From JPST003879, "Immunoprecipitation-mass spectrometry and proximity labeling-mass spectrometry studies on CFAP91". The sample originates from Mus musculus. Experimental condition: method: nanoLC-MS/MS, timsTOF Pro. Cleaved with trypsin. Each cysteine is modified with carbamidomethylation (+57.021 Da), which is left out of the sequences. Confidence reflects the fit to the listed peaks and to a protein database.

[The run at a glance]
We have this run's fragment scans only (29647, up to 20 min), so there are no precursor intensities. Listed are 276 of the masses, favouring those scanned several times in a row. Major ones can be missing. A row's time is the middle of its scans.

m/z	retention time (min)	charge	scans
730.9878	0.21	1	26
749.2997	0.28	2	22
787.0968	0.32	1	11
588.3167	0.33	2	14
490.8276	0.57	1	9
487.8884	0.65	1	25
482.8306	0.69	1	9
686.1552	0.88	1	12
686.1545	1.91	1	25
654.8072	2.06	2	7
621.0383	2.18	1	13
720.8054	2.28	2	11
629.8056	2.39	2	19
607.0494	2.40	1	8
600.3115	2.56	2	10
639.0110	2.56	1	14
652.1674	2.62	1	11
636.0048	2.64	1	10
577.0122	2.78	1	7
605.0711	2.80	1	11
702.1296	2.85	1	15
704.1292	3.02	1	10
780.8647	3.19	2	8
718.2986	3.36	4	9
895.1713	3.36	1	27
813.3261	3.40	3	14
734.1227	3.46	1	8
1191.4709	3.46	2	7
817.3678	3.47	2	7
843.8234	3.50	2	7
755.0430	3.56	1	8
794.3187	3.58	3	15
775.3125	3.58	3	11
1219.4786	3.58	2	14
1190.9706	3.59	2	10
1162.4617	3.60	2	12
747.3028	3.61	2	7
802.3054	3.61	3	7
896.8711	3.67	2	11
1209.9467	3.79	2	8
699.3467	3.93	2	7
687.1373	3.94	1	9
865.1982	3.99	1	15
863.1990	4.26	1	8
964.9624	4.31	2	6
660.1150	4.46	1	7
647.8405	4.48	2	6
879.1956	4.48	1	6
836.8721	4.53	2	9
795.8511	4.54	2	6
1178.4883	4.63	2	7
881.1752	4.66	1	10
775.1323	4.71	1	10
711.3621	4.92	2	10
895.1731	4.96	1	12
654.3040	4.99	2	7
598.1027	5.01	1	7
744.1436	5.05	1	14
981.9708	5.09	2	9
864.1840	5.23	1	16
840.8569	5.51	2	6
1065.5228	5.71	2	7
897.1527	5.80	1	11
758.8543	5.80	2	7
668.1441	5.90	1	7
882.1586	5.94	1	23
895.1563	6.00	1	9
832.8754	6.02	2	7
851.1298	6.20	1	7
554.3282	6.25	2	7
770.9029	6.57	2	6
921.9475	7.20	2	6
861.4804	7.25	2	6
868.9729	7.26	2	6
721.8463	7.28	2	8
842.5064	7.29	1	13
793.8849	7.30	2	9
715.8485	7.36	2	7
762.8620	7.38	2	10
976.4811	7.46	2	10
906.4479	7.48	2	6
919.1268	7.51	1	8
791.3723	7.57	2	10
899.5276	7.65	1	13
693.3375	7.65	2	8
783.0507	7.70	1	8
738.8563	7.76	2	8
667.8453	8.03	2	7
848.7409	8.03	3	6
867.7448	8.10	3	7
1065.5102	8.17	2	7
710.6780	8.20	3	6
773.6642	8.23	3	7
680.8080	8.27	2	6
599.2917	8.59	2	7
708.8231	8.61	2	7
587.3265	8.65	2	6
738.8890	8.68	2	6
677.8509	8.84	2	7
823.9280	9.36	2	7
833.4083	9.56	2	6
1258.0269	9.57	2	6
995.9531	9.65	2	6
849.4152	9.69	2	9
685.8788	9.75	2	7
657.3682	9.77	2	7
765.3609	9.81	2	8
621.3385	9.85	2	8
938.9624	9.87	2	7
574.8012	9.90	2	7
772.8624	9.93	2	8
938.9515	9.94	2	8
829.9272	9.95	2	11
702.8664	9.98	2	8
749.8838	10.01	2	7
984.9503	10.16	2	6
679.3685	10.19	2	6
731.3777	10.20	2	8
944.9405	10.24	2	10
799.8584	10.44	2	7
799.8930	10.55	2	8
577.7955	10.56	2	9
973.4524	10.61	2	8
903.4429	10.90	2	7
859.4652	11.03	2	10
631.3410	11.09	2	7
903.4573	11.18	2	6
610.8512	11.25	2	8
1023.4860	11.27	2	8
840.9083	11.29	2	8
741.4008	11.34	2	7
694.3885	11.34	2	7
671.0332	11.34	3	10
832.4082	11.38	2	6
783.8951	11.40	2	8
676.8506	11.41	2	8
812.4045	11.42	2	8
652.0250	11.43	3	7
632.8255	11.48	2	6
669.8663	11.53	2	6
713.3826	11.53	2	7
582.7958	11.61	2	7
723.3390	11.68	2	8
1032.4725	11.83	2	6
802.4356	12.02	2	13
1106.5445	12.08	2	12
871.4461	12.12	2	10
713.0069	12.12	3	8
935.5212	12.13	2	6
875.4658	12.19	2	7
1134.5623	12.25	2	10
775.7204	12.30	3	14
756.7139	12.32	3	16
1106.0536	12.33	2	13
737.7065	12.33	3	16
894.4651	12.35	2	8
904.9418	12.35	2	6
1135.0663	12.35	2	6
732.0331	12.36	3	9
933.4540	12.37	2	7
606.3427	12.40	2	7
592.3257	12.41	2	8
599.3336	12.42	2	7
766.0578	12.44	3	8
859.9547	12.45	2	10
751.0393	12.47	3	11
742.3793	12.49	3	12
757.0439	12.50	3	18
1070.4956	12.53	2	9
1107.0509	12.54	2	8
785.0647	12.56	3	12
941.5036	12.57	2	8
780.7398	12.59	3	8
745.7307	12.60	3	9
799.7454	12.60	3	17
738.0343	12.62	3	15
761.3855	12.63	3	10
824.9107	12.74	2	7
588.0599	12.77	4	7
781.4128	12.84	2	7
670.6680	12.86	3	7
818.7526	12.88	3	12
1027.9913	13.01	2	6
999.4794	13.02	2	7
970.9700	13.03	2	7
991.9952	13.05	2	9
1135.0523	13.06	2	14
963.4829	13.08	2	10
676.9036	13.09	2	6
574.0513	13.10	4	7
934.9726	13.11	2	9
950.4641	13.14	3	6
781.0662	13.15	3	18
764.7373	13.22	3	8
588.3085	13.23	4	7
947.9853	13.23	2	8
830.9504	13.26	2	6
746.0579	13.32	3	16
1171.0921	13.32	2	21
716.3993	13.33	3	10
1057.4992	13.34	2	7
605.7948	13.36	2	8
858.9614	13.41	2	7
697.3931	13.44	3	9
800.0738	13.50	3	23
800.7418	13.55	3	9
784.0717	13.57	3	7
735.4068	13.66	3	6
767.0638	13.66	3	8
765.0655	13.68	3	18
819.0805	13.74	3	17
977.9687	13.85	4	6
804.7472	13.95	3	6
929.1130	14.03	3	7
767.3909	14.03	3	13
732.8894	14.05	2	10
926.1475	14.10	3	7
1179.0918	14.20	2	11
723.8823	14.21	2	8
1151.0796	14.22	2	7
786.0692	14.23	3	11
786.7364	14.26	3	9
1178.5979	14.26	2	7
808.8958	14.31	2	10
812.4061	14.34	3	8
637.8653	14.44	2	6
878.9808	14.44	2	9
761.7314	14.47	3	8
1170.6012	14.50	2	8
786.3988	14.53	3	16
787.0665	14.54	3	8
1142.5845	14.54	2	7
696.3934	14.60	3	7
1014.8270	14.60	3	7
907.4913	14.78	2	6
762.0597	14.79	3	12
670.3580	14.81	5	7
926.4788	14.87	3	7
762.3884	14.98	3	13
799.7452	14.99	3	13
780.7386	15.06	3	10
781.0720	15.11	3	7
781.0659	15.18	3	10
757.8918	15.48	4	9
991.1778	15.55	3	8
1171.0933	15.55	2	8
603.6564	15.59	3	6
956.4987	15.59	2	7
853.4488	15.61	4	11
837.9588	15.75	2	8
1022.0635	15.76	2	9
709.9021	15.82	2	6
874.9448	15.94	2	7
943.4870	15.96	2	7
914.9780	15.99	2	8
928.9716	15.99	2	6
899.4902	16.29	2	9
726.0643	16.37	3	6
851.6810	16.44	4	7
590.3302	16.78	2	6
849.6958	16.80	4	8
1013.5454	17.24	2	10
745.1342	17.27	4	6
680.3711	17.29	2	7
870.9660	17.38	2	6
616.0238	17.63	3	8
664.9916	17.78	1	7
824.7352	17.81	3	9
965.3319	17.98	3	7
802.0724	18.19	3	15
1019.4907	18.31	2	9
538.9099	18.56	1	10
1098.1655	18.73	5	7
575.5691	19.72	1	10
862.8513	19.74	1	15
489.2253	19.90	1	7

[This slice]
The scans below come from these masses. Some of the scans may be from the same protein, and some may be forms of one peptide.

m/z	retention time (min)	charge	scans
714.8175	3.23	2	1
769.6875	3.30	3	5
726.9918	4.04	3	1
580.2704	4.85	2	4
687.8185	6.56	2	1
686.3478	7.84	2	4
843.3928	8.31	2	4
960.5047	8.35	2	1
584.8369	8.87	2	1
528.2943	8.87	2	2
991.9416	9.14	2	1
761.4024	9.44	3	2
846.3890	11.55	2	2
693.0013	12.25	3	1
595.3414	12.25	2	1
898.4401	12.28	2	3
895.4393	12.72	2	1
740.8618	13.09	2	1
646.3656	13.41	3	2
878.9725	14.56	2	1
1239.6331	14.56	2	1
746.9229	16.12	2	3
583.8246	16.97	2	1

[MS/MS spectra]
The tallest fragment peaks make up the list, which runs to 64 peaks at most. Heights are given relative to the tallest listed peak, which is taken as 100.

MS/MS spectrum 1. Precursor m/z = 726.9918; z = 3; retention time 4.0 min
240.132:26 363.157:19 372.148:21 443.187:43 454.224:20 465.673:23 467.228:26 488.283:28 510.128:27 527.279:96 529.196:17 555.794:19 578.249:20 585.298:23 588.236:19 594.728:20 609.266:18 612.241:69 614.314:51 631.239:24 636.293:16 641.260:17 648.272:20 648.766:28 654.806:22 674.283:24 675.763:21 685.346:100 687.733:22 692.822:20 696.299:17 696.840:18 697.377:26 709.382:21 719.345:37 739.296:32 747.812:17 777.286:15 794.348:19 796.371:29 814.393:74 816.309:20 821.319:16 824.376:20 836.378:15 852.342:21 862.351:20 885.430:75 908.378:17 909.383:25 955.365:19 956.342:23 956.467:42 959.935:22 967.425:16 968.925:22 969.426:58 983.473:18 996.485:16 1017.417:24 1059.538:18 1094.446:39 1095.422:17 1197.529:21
Peaks accounted for: 527.279 [y5], 614.314 [y6], 685.346 [y7], 814.393 [y8], 885.430 [y9], 956.467 [y10], 636.293 [y13^2], 968.925 [y20^2], 372.148 [b3], 443.187 [b4], 908.378 [b9], 1094.446 [b11], 612.241 [b12^2], 747.812 [b15^2], 796.371 [y8-H2O], 1197.529 [y12-NH3], 959.935 [y20-H2O^2], 674.283 [b14-H2O^2], 739.296 [b15-NH3^2]
Candidates: {"NQEAGHEAAGEEAAEASGPPEK": 0.99}

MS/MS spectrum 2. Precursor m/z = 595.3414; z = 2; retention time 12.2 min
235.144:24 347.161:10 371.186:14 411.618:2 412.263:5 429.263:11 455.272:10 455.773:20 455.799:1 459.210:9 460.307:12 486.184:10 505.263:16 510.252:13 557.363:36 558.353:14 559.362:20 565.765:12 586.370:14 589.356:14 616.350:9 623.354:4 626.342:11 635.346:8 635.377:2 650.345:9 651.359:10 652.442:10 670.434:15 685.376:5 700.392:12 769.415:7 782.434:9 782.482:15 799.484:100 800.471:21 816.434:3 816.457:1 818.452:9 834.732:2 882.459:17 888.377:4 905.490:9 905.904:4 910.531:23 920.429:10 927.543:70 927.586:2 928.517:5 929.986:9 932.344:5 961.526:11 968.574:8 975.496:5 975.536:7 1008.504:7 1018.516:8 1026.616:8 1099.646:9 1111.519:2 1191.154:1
Peaks accounted for: 460.307 [y4], 557.363 [y5], 670.434 [y6], 799.484 [y7], 927.543 [y8], 1026.616 [y9], 652.442 [y6-H2O], 910.531 [y8-NH3], 455.272 [y8-H2O^2], 455.773 [y8-NH3^2], 235.144 [a2]
Candidates: {"YVQEIPSILK": 0.99}

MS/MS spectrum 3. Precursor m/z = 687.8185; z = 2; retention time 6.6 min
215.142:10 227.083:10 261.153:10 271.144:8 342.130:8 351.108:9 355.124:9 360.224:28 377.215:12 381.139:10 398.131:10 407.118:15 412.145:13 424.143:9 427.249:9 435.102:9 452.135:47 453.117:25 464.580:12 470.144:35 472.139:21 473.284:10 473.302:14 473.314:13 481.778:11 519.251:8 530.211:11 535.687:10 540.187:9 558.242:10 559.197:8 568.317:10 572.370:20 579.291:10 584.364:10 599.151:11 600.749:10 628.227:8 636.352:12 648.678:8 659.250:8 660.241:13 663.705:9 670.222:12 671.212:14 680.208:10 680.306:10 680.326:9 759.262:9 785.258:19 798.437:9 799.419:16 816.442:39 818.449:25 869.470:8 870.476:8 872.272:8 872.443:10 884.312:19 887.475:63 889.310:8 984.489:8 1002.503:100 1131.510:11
Peaks accounted for: 261.153 [y2], 360.224 [y3], 473.302 [y4], 572.370 [y5], 816.442 [y7], 887.475 [y8], 1002.503 [y9], 559.197 [b5], 798.437 [y7-H2O], 799.419 [y7-NH3], 869.470 [y8-H2O], 984.489 [y9-H2O], 355.124 [b3-H2O], 470.144 [b4-H2O], 670.222 [b6-H2O], 671.212 [b6-NH3], 785.258 [b7-H2O], 884.312 [b8-H2O], 427.249 [int DVIV], 870.476 [y8-H2O iso1]
Candidates: {"ENEDAEDVIVNK": 0.99}

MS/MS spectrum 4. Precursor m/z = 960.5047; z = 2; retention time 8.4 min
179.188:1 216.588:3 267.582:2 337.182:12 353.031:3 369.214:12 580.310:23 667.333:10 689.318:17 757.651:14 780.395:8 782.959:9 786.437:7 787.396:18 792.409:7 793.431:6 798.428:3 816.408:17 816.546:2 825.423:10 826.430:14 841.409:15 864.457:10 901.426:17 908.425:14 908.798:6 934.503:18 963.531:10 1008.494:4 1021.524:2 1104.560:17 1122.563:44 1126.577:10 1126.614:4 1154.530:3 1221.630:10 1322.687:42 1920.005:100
Peaks accounted for: 792.409 [y8], 934.503 [y10], 1021.524 [y11], 1122.563 [y12], 1221.630 [y13], 1322.687 [y14], 369.214 [b4], 798.428 [b9], 1104.560 [y12-H2O], 816.408 [y18-NH3^2], 580.310 [b7-H2O]
Candidates: {"VTAPASATVTSAAGTSATISR": 0.90}

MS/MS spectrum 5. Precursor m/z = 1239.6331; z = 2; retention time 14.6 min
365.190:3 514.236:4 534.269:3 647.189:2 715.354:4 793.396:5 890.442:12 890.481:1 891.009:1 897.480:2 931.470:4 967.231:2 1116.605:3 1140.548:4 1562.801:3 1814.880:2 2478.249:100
Peaks accounted for: 793.396 [y7], 890.442 [y8], 1116.605 [y10], 715.354 [b8], 897.480 [b10-H2O], 2478.249 [precursor]
Candidates: {"LSATGTSPTVCTSVLIPESLTSEK": 0.60}

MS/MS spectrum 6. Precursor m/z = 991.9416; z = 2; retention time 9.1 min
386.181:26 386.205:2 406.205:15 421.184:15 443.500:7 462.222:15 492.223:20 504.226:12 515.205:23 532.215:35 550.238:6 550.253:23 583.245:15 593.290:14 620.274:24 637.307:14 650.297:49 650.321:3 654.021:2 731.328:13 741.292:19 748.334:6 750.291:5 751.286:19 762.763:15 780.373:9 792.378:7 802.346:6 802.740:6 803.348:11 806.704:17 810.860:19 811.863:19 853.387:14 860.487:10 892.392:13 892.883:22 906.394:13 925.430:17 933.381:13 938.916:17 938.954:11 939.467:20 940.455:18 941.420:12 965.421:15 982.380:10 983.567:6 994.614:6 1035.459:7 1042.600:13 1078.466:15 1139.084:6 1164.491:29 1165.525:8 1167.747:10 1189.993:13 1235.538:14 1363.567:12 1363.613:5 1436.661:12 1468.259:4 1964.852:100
Peaks accounted for: 462.222 [y4], 650.297 [y6], 792.378 [y8], 1035.459 [y10], 1164.491 [y11], 1235.538 [y12], 1363.613 [y13], 810.860 [y15^2], 892.392 [y16^2], 620.274 [b5], 748.334 [b6], 532.215 [b4-NH3], 731.328 [b6-NH3], 802.346 [b7-NH3], 386.181 [int WAQ], 421.184 [int AYW], 492.223 [int AYWA]
Candidates: {"QAYWAQAEENAASTEEGK": 0.99}

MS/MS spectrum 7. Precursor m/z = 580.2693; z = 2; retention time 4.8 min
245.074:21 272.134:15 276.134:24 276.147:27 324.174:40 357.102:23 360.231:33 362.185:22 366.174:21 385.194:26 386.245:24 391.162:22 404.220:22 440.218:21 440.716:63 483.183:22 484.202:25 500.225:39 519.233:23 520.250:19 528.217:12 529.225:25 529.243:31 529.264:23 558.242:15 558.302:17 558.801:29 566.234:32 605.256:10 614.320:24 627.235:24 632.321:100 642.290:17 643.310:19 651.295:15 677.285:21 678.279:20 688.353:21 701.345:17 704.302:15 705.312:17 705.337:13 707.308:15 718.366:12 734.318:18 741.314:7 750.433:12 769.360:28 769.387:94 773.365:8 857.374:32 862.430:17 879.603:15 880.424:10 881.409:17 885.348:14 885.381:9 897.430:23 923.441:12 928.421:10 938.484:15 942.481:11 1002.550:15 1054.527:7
Peaks accounted for: 404.220 [y4], 519.233 [y5], 632.321 [y6], 769.387 [y7], 385.194 [y7^2], 897.430 [y8], 391.162 [b3], 528.217 [b4], 885.381 [b7], 614.320 [y6-H2O], 880.424 [y8-NH3], 440.218 [y8-H2O^2], 440.716 [y8-NH3^2], 500.225 [a4], 857.374 [a7], 366.174 [int HID]
Candidates: {"DFQHIDEAGK": 0.99}

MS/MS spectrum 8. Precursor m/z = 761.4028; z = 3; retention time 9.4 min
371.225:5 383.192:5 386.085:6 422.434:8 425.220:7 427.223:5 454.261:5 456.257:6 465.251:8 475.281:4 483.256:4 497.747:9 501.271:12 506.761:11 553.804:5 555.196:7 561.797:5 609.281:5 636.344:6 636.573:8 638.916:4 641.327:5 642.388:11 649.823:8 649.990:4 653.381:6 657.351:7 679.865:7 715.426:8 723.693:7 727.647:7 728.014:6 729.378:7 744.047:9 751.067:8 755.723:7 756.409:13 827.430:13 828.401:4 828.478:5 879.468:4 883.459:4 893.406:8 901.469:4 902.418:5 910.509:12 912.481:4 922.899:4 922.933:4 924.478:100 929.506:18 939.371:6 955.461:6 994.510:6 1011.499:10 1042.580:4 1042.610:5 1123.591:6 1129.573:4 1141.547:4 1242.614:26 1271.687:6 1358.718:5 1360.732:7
Peaks accounted for: 501.271 [y4], 827.430 [y7], 924.478 [y8], 1011.499 [y9], 371.225 [b3], 642.388 [b6], 1271.687 [b12], 636.344 [b12^2], 1358.718 [b13], 679.865 [b13^2], 483.256 [y4-H2O], 497.747 [y9-NH3^2], 910.509 [b9-H2O], 755.723 [precursor-NH3^3]
Candidates: {"KLESAIANTITESPPQTPQEK": 0.90}

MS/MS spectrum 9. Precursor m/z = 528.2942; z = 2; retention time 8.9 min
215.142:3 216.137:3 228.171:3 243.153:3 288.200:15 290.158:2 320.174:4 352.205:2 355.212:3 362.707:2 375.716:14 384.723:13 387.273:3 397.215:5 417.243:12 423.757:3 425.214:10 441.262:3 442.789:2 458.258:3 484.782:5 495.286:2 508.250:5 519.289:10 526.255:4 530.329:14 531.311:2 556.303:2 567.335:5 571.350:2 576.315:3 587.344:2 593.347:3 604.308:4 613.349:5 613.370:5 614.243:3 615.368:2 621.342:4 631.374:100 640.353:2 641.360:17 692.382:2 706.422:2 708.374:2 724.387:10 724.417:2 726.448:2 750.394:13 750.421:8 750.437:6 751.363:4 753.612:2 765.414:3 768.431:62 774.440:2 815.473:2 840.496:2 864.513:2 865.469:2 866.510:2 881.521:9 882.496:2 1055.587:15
Peaks accounted for: 288.200 [y2], 417.243 [y3], 530.329 [y4], 631.374 [y5], 768.431 [y6], 384.723 [y6^2], 881.521 [y7], 441.262 [y7^2], 484.782 [y8^2], 425.214 [b4], 526.255 [b5], 320.174 [b6^2], 613.370 [y5-H2O], 750.421 [y6-H2O], 375.716 [y6-H2O^2], 508.250 [b5-H2O], 621.342 [b6-H2O], 397.215 [a4], 519.289 [precursor-H2O^2], 1055.587 [precursor]
Candidates: {"SSLHTLELR": 0.99}

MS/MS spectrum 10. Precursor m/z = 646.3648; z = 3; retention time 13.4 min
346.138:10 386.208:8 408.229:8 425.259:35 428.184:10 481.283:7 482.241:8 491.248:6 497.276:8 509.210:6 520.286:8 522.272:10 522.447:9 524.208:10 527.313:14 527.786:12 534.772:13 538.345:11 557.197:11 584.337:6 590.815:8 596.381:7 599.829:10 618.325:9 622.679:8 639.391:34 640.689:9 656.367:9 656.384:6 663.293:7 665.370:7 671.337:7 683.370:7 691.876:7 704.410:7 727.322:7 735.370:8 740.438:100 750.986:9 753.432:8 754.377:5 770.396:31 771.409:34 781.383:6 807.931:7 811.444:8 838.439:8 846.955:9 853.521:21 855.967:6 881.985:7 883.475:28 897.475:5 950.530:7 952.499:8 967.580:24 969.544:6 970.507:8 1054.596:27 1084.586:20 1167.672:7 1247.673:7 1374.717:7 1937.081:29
Peaks accounted for: 425.259 [y3], 538.345 [y4], 639.391 [y5], 740.438 [y6], 853.521 [y7], 967.580 [y8], 1054.596 [y9], 1167.672 [y10], 584.337 [y10^2], 527.313 [b5], 656.367 [b6], 770.396 [b7], 883.475 [b8], 970.507 [b9], 881.985 [b16^2], 408.229 [y3-NH3], 950.530 [y8-NH3], 753.432 [y13-H2O^2], 846.955 [y15-NH3^2], 952.499 [b9-H2O], 590.815 [b11-NH3^2], 691.876 [b13-NH3^2], 640.689 [precursor-NH3^3], 1937.081 [precursor]
Candidates: {"KVEGLENLSNLTTLHLR": 0.99}

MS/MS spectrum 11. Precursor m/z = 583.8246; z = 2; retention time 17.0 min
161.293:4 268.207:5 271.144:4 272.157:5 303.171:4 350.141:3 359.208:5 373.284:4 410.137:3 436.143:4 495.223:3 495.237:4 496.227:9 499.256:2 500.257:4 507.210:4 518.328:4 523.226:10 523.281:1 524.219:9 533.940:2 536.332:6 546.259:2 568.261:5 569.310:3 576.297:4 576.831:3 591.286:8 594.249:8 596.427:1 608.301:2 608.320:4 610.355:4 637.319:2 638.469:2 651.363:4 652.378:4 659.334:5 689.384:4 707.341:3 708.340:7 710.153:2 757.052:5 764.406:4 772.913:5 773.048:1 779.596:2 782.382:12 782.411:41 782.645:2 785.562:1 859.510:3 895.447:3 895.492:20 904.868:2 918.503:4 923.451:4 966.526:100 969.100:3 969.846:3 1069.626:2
Peaks accounted for: 373.284 [y3], 536.332 [y4], 651.363 [y5], 782.411 [y6], 895.492 [y7], 966.526 [y8], 272.157 [b3], 518.328 [y4-H2O], 764.406 [y6-H2O], 410.137 [int MDY]
Candidates: {"SLALMDYLIK": 0.99}

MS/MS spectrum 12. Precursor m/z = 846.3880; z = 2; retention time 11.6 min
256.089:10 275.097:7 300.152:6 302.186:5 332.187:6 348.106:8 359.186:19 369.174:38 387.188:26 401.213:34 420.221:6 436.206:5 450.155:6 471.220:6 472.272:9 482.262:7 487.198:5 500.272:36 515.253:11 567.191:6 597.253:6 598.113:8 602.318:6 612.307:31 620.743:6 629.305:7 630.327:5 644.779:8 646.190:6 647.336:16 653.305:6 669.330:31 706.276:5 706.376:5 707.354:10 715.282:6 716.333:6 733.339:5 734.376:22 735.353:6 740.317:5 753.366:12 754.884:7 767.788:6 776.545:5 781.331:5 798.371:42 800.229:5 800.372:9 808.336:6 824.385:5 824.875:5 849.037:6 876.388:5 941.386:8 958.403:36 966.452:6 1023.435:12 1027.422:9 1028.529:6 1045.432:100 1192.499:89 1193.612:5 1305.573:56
Peaks accounted for: 401.213 [y3], 515.253 [y4], 612.307 [y5], 669.330 [y6], 798.371 [y7], 958.403 [y8], 1045.432 [y9], 1192.499 [y10], 1305.573 [y11], 653.305 [y11^2], 753.366 [y13^2], 387.188 [b4], 500.272 [b5], 647.336 [b6], 734.376 [b7], 1023.435 [b9], 941.386 [y8-NH3], 1027.422 [y9-H2O], 644.779 [y11-NH3^2], 256.089 [b3-H2O], 369.174 [b4-H2O], 482.262 [b5-H2O], 876.388 [b8-H2O], 472.272 [a5], 706.376 [a7]
Candidates: {"DASILFSCEGPNPER": 0.99}

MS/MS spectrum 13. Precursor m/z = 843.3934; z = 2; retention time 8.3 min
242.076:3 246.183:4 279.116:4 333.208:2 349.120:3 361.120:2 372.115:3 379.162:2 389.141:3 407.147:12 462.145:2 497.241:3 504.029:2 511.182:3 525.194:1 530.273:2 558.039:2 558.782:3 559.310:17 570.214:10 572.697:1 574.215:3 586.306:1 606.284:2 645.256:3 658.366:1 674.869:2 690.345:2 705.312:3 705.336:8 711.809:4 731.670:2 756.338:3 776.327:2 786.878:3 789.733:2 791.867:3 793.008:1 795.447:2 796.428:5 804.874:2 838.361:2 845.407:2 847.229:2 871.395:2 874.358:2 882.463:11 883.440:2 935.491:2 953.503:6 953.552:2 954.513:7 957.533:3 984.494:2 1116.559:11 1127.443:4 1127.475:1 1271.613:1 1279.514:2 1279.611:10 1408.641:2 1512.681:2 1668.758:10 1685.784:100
Peaks accounted for: 246.183 [y2], 333.208 [y3], 559.310 [y5], 658.366 [y6], 795.447 [y7], 882.463 [y8], 953.503 [y9], 1116.559 [y10], 558.782 [y10^2], 1279.611 [y11], 1408.641 [y12], 407.147 [b3], 570.214 [b4], 1127.475 [b9], 935.491 [y9-H2O], 389.141 [b3-H2O], 711.809 [b12-H2O^2], 379.162 [a3], 954.513 [y9 iso1]
Candidates: {"NYEYYASHVPESVK": 0.99}

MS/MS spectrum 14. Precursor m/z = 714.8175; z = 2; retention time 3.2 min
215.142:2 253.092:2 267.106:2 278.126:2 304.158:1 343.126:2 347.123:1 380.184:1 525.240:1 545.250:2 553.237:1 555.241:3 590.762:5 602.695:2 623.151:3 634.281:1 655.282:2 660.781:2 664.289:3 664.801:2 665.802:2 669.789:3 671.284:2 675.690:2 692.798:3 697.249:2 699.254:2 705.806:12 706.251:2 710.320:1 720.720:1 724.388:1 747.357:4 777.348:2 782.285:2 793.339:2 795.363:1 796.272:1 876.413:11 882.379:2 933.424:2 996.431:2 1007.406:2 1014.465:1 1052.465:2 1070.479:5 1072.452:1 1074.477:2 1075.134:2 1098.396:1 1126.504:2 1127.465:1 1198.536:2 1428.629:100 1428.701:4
Peaks accounted for: none
Candidates: no reliable match

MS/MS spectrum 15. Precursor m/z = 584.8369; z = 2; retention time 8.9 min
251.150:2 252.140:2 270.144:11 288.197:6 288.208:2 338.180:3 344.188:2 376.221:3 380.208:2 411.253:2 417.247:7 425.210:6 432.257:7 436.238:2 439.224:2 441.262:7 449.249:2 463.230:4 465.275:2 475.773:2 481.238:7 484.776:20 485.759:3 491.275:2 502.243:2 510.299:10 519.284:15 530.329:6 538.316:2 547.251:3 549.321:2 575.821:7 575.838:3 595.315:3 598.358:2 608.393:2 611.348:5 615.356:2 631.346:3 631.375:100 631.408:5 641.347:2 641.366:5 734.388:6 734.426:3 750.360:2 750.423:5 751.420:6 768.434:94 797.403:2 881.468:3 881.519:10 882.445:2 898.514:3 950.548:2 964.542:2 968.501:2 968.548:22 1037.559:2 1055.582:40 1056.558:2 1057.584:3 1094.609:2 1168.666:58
Relative to scan 9, the neutral mass is about 113.09 Da heavier. The peaks in common include scan 9's y3, y4, y5, y6, y7, y7^2 and y8^2.
Peaks accounted for: 417.247 [y3], 530.329 [y4], 631.375 [y5], 768.434 [y6], 881.519 [y7], 441.262 [y7^2], 968.548 [y8], 484.776 [y8^2], 1055.582 [y9], 881.468 [b8], 750.423 [y6-H2O], 432.257 [y7-H2O^2], 950.548 [y8-H2O], 475.773 [y8-H2O^2], 519.284 [y9-H2O^2], 270.144 [b3-H2O], 734.426 [b7-H2O], 575.838 [precursor-H2O^2], 1168.666 [precursor], 251.150 [int LH], 338.180 [int SLH], 425.210 [int SSLH], 481.238 [int HTLE]
Candidates: {"LSSLHTLELR": 0.99}

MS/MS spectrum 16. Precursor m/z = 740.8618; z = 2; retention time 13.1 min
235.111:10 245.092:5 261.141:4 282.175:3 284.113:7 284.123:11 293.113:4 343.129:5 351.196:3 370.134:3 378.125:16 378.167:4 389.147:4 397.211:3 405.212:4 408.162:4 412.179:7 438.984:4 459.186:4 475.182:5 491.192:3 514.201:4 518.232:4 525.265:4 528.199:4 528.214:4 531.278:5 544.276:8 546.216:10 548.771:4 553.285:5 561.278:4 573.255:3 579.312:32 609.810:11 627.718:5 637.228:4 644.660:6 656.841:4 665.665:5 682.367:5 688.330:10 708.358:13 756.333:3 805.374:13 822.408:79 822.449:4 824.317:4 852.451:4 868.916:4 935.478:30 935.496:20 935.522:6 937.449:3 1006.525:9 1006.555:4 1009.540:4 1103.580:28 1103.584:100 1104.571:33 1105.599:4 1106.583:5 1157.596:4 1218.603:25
Peaks accounted for: 708.358 [y5], 822.408 [y6], 935.496 [y7], 1006.525 [y8], 1103.584 [y9], 1218.603 [y10], 609.810 [y10^2], 378.125 [b3], 475.182 [b4], 546.216 [b5], 805.374 [y6-NH3], 245.092 [b2-H2O], 528.214 [b5-H2O], 756.333 [b7-NH3], 235.111 [a2], 284.123 [int DPA], 293.113 [int EY], 405.212 [int YLQ], 525.265 [int PAINE], 688.330 [int PAINEY]
Candidates: {"DFDPAINEYLQR": 0.99}

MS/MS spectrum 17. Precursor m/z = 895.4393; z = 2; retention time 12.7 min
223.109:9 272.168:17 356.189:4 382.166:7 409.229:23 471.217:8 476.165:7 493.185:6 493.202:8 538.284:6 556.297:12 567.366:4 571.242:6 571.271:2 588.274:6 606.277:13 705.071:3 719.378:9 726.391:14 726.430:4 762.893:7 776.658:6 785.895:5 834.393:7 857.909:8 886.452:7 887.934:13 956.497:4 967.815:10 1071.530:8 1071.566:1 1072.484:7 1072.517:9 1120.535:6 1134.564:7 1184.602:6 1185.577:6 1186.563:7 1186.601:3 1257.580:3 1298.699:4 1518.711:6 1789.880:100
Peaks accounted for: 272.168 [y2], 409.229 [y3], 556.297 [y4], 726.391 [y6], 956.497 [y8], 1071.530 [y9], 1184.602 [y10], 493.202 [b4], 606.277 [b5], 719.378 [b6], 834.393 [b7], 1518.711 [b13], 538.284 [y4-H2O], 588.274 [b5-H2O], 223.109 [a2], 886.452 [precursor-H2O^2], 1789.880 [precursor], 356.189 [int NQI]
Candidates: {"SYNQIIDTEGIFHPR": 0.99}

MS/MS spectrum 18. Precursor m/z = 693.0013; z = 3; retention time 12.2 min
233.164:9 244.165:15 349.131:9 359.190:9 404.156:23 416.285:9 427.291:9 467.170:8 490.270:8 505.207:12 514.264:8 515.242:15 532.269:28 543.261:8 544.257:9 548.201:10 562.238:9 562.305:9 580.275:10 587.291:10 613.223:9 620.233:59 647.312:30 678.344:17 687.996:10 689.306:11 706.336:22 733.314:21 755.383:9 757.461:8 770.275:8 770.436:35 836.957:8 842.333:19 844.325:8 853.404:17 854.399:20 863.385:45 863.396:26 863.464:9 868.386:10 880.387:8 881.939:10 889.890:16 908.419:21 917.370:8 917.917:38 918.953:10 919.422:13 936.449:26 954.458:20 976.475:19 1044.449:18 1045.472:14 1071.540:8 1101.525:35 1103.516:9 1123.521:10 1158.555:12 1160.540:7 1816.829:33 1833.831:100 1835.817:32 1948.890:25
Peaks accounted for: 244.165 [y2], 359.190 [y3], 647.312 [y5], 863.396 [y7], 976.475 [y8], 889.890 [y14^2], 1835.817 [y15], 1948.890 [y16], 706.336 [b6], 853.404 [b7], 954.458 [b8], 1101.525 [b9], 1833.831 [b15], 689.306 [b6-NH3], 936.449 [b8-H2O], 1816.829 [b15-NH3], 908.419 [b15-H2O^2], 678.344 [a6], 404.156 [int DCK], 505.207 [int TDCK]
Candidates: {"KIGDEYFTFITDCKDPK": 0.99}

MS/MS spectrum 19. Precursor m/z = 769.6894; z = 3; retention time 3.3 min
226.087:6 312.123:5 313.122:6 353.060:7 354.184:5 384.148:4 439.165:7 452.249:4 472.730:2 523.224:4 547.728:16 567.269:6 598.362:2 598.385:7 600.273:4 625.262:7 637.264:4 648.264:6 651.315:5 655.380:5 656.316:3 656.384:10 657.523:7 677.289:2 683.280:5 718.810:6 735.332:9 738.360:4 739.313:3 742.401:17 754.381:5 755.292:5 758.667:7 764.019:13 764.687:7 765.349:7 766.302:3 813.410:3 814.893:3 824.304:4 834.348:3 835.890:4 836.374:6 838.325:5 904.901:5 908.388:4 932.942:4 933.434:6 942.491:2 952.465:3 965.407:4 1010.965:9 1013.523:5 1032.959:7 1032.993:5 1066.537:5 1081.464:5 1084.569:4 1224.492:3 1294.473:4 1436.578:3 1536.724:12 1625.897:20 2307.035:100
Compared with scan 1, the neutral mass is about 128.09 Da heavier. The peaks in common include that scan's b9. Moved by the same mass: that scan's y5 to 655.380 (y6 here), y6 to 742.401 (y7 here), y8 to 942.491 (y9 here), y9 to 1013.523 (y10 here), y10 to 1084.569 (y11 here).
Peaks accounted for: 598.362 [y5], 655.380 [y6], 742.401 [y7], 942.491 [y9], 1013.523 [y10], 1084.569 [y11], 835.890 [y17^2], 932.942 [y19^2], 1032.993 [y21^2], 637.264 [b6], 766.302 [b7], 908.388 [b9], 965.407 [b10], 547.728 [b11^2], 683.280 [b14^2], 1066.537 [y11-H2O], 764.019 [precursor-NH3^3], 2307.035 [precursor], 452.249 [int PPEK]
Candidates: {"NQEAGHEAAGEEAAEASGPPEKK": 0.99}

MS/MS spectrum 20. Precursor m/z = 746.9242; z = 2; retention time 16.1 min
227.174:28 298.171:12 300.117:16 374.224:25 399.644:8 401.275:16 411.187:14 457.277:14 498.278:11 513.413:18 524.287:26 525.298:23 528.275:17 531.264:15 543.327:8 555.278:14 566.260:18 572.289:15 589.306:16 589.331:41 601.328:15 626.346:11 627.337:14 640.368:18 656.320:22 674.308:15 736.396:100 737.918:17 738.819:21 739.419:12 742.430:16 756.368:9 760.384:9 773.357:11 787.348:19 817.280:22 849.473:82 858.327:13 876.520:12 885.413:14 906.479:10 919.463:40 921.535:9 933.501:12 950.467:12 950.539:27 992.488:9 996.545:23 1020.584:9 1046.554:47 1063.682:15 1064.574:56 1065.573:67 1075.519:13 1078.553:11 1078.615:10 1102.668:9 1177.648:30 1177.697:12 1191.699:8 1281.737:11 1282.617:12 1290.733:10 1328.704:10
Peaks accounted for: 589.331 [y5], 736.396 [y6], 849.473 [y7], 950.539 [y8], 1064.574 [y9], 1177.648 [y10], 1290.733 [y11], 457.277 [y4-H2O], 933.501 [y8-NH3], 1046.554 [y9-H2O], 524.287 [y9-NH3^2], 298.171 [b3-H2O], 525.298 [b5-H2O], 626.346 [b6-H2O], 627.337 [b6-NH3], 1328.704 [b12-H2O], 737.918 [precursor-H2O^2], 227.174 [int LI], 1065.573 [y9 iso1]
Candidates: {"TTLINTLFNTNLK": 0.99}

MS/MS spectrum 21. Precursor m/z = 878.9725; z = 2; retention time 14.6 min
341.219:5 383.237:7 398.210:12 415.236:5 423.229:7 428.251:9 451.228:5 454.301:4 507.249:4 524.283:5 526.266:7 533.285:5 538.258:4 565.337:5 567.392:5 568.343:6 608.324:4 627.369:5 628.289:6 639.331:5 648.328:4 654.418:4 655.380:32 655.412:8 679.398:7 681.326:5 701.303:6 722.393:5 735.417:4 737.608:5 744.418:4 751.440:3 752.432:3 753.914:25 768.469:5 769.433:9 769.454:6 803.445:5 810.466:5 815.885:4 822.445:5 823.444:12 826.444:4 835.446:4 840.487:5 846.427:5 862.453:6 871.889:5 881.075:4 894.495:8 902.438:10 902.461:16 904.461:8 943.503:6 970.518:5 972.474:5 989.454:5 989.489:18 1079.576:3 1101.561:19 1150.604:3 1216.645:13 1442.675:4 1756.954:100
Peaks accounted for: 533.285 [y5], 423.229 [y9^2], 902.461 [y10], 989.489 [y11], 608.324 [y13^2], 835.446 [y17^2], 428.251 [b4], 655.380 [b6], 768.469 [b7], 972.474 [y11-NH3], 769.433 [y16-H2O^2], 826.444 [y17-H2O^2], 524.283 [b5-H2O], 751.440 [b7-NH3], 894.495 [b9-H2O], 1079.576 [b11-NH3], 1150.604 [b12-NH3], 1756.954 [precursor], 341.219 [int NII], 454.301 [int IINL]
Candidates: {"SNIINLLSGPSAGVTDAK": 0.90}

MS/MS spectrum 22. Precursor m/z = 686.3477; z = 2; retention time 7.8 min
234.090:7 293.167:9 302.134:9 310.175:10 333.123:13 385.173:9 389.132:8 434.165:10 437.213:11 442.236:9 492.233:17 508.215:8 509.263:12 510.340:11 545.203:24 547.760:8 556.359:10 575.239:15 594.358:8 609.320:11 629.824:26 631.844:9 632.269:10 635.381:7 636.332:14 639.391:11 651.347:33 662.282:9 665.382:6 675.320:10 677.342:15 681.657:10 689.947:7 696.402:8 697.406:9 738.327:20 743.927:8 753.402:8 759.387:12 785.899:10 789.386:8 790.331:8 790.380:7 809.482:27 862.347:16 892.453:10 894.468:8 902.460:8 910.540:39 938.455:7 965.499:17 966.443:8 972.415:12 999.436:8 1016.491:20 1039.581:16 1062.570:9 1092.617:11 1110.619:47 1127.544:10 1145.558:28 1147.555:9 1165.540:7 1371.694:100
Peaks accounted for: 510.340 [y4], 639.391 [y5], 696.402 [y6], 809.482 [y7], 910.540 [y8], 1039.581 [y9], 1110.619 [y10], 333.123 [b3], 862.347 [b8], 999.436 [b9], 1092.617 [y10-H2O], 545.203 [b5-H2O], 547.760 [b10-H2O^2], 234.090 [a2], 677.342 [precursor-H2O^2], 1371.694 [precursor], 302.134 [int AET], 437.213 [int LGEH]
Candidates: {"TCAETLGEHIIK": 0.99}

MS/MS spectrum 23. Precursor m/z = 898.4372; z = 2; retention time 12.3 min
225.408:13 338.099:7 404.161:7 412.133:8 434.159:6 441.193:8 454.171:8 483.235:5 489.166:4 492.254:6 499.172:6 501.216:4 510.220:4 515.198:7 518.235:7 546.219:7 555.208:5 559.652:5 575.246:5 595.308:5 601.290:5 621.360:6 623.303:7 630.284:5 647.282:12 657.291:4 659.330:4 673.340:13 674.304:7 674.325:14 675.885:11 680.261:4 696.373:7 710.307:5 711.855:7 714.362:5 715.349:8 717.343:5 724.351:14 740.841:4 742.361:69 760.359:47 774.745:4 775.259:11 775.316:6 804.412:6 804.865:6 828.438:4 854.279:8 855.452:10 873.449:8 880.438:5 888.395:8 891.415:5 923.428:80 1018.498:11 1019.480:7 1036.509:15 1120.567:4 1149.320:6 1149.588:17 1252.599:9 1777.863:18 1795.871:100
Peaks accounted for: 673.340 [y5], 923.428 [y7], 1149.588 [y9], 804.412 [y13^2], 647.282 [b6], 760.359 [b7], 873.449 [b8], 1036.509 [b9], 492.254 [y4-H2O], 1019.480 [y8-NH3], 742.361 [b7-H2O], 855.452 [b8-H2O], 1018.498 [b9-H2O], 1795.871 [precursor]
Candidates: {"STEDLTLLYSYEHPK": 0.90}

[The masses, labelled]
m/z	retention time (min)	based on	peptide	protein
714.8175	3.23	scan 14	unassigned	-
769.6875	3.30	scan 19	NQEAGHEAAGEEAAEASGPPEKK	Lyar
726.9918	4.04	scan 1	NQEAGHEAAGEEAAEASGPPEK	Lyar
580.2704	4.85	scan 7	DFQHIDEAGK	Enthd1
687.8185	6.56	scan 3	ENEDAEDVIVNK	Ift122
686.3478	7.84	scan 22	TCAETLGEHIIK	Akap3
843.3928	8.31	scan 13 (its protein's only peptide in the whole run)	NYEYYASHVPESVK	Bpnt1 (rests on one peptide)
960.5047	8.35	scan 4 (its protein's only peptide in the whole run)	VTAPASATVTSAAGTSATISR	Sprtn (rests on one peptide)
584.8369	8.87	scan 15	LSSLHTLELR	Lrrc23
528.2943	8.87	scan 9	SSLHTLELR	Lrrc23
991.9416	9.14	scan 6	QAYWAQAEENAASTEEGK	Cby2
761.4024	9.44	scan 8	KLESAIANTITESPPQTPQEK	Enthd1
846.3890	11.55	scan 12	DASILFSCEGPNPER	Cyp11a1
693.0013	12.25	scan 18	KIGDEYFTFITDCKDPK	Cct3
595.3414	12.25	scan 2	YVQEIPSILK	Ift122
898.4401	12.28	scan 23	STEDLTLLYSYEHPK	Enthd1
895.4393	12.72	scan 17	SYNQIIDTEGIFHPR	Lrrc23
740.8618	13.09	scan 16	DFDPAINEYLQR	Fbp1
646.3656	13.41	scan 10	KVEGLENLSNLTTLHLR	Lrrc23
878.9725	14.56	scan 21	SNIINLLSGPSAGVTDAK	Fsip2
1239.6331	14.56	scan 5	LSATGTSPTVCTSVLIPESLTSEK (uncertain)	Enthd1, if the peptide is right
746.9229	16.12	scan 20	TTLINTLFNTNLK	Septin14
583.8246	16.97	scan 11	SLALMDYLIK	Enthd1

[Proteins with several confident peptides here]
- Scans 1 and 19: 2 peptides of Cell growth-regulating nucleolar protein (Lyar, Q08288). These scans cover residues 223-245 of its 388 residues.
- Scans 2 and 3: 2 peptides of Intraflagellar transport protein 122 homolog (Ift122, E9Q9G8). These scans cover residues 198-219 of its 1241 residues.
- Scans 7, 8, 11 and 23: 4 peptides of ENTH domain containing 1 (Enthd1, E9Q1Z2). These scans cover residues 74-83, 105-114, 237-251 and 303-323 of its 618 residues. Scan 5 may belong here too.
- Scans 9, 10, 15 and 17: 4 peptides of Leucine-rich repeat-containing protein 23 (Lrrc23, O35125). These scans cover residues 139-153, 175-184 and 211-227 of its 340 residues.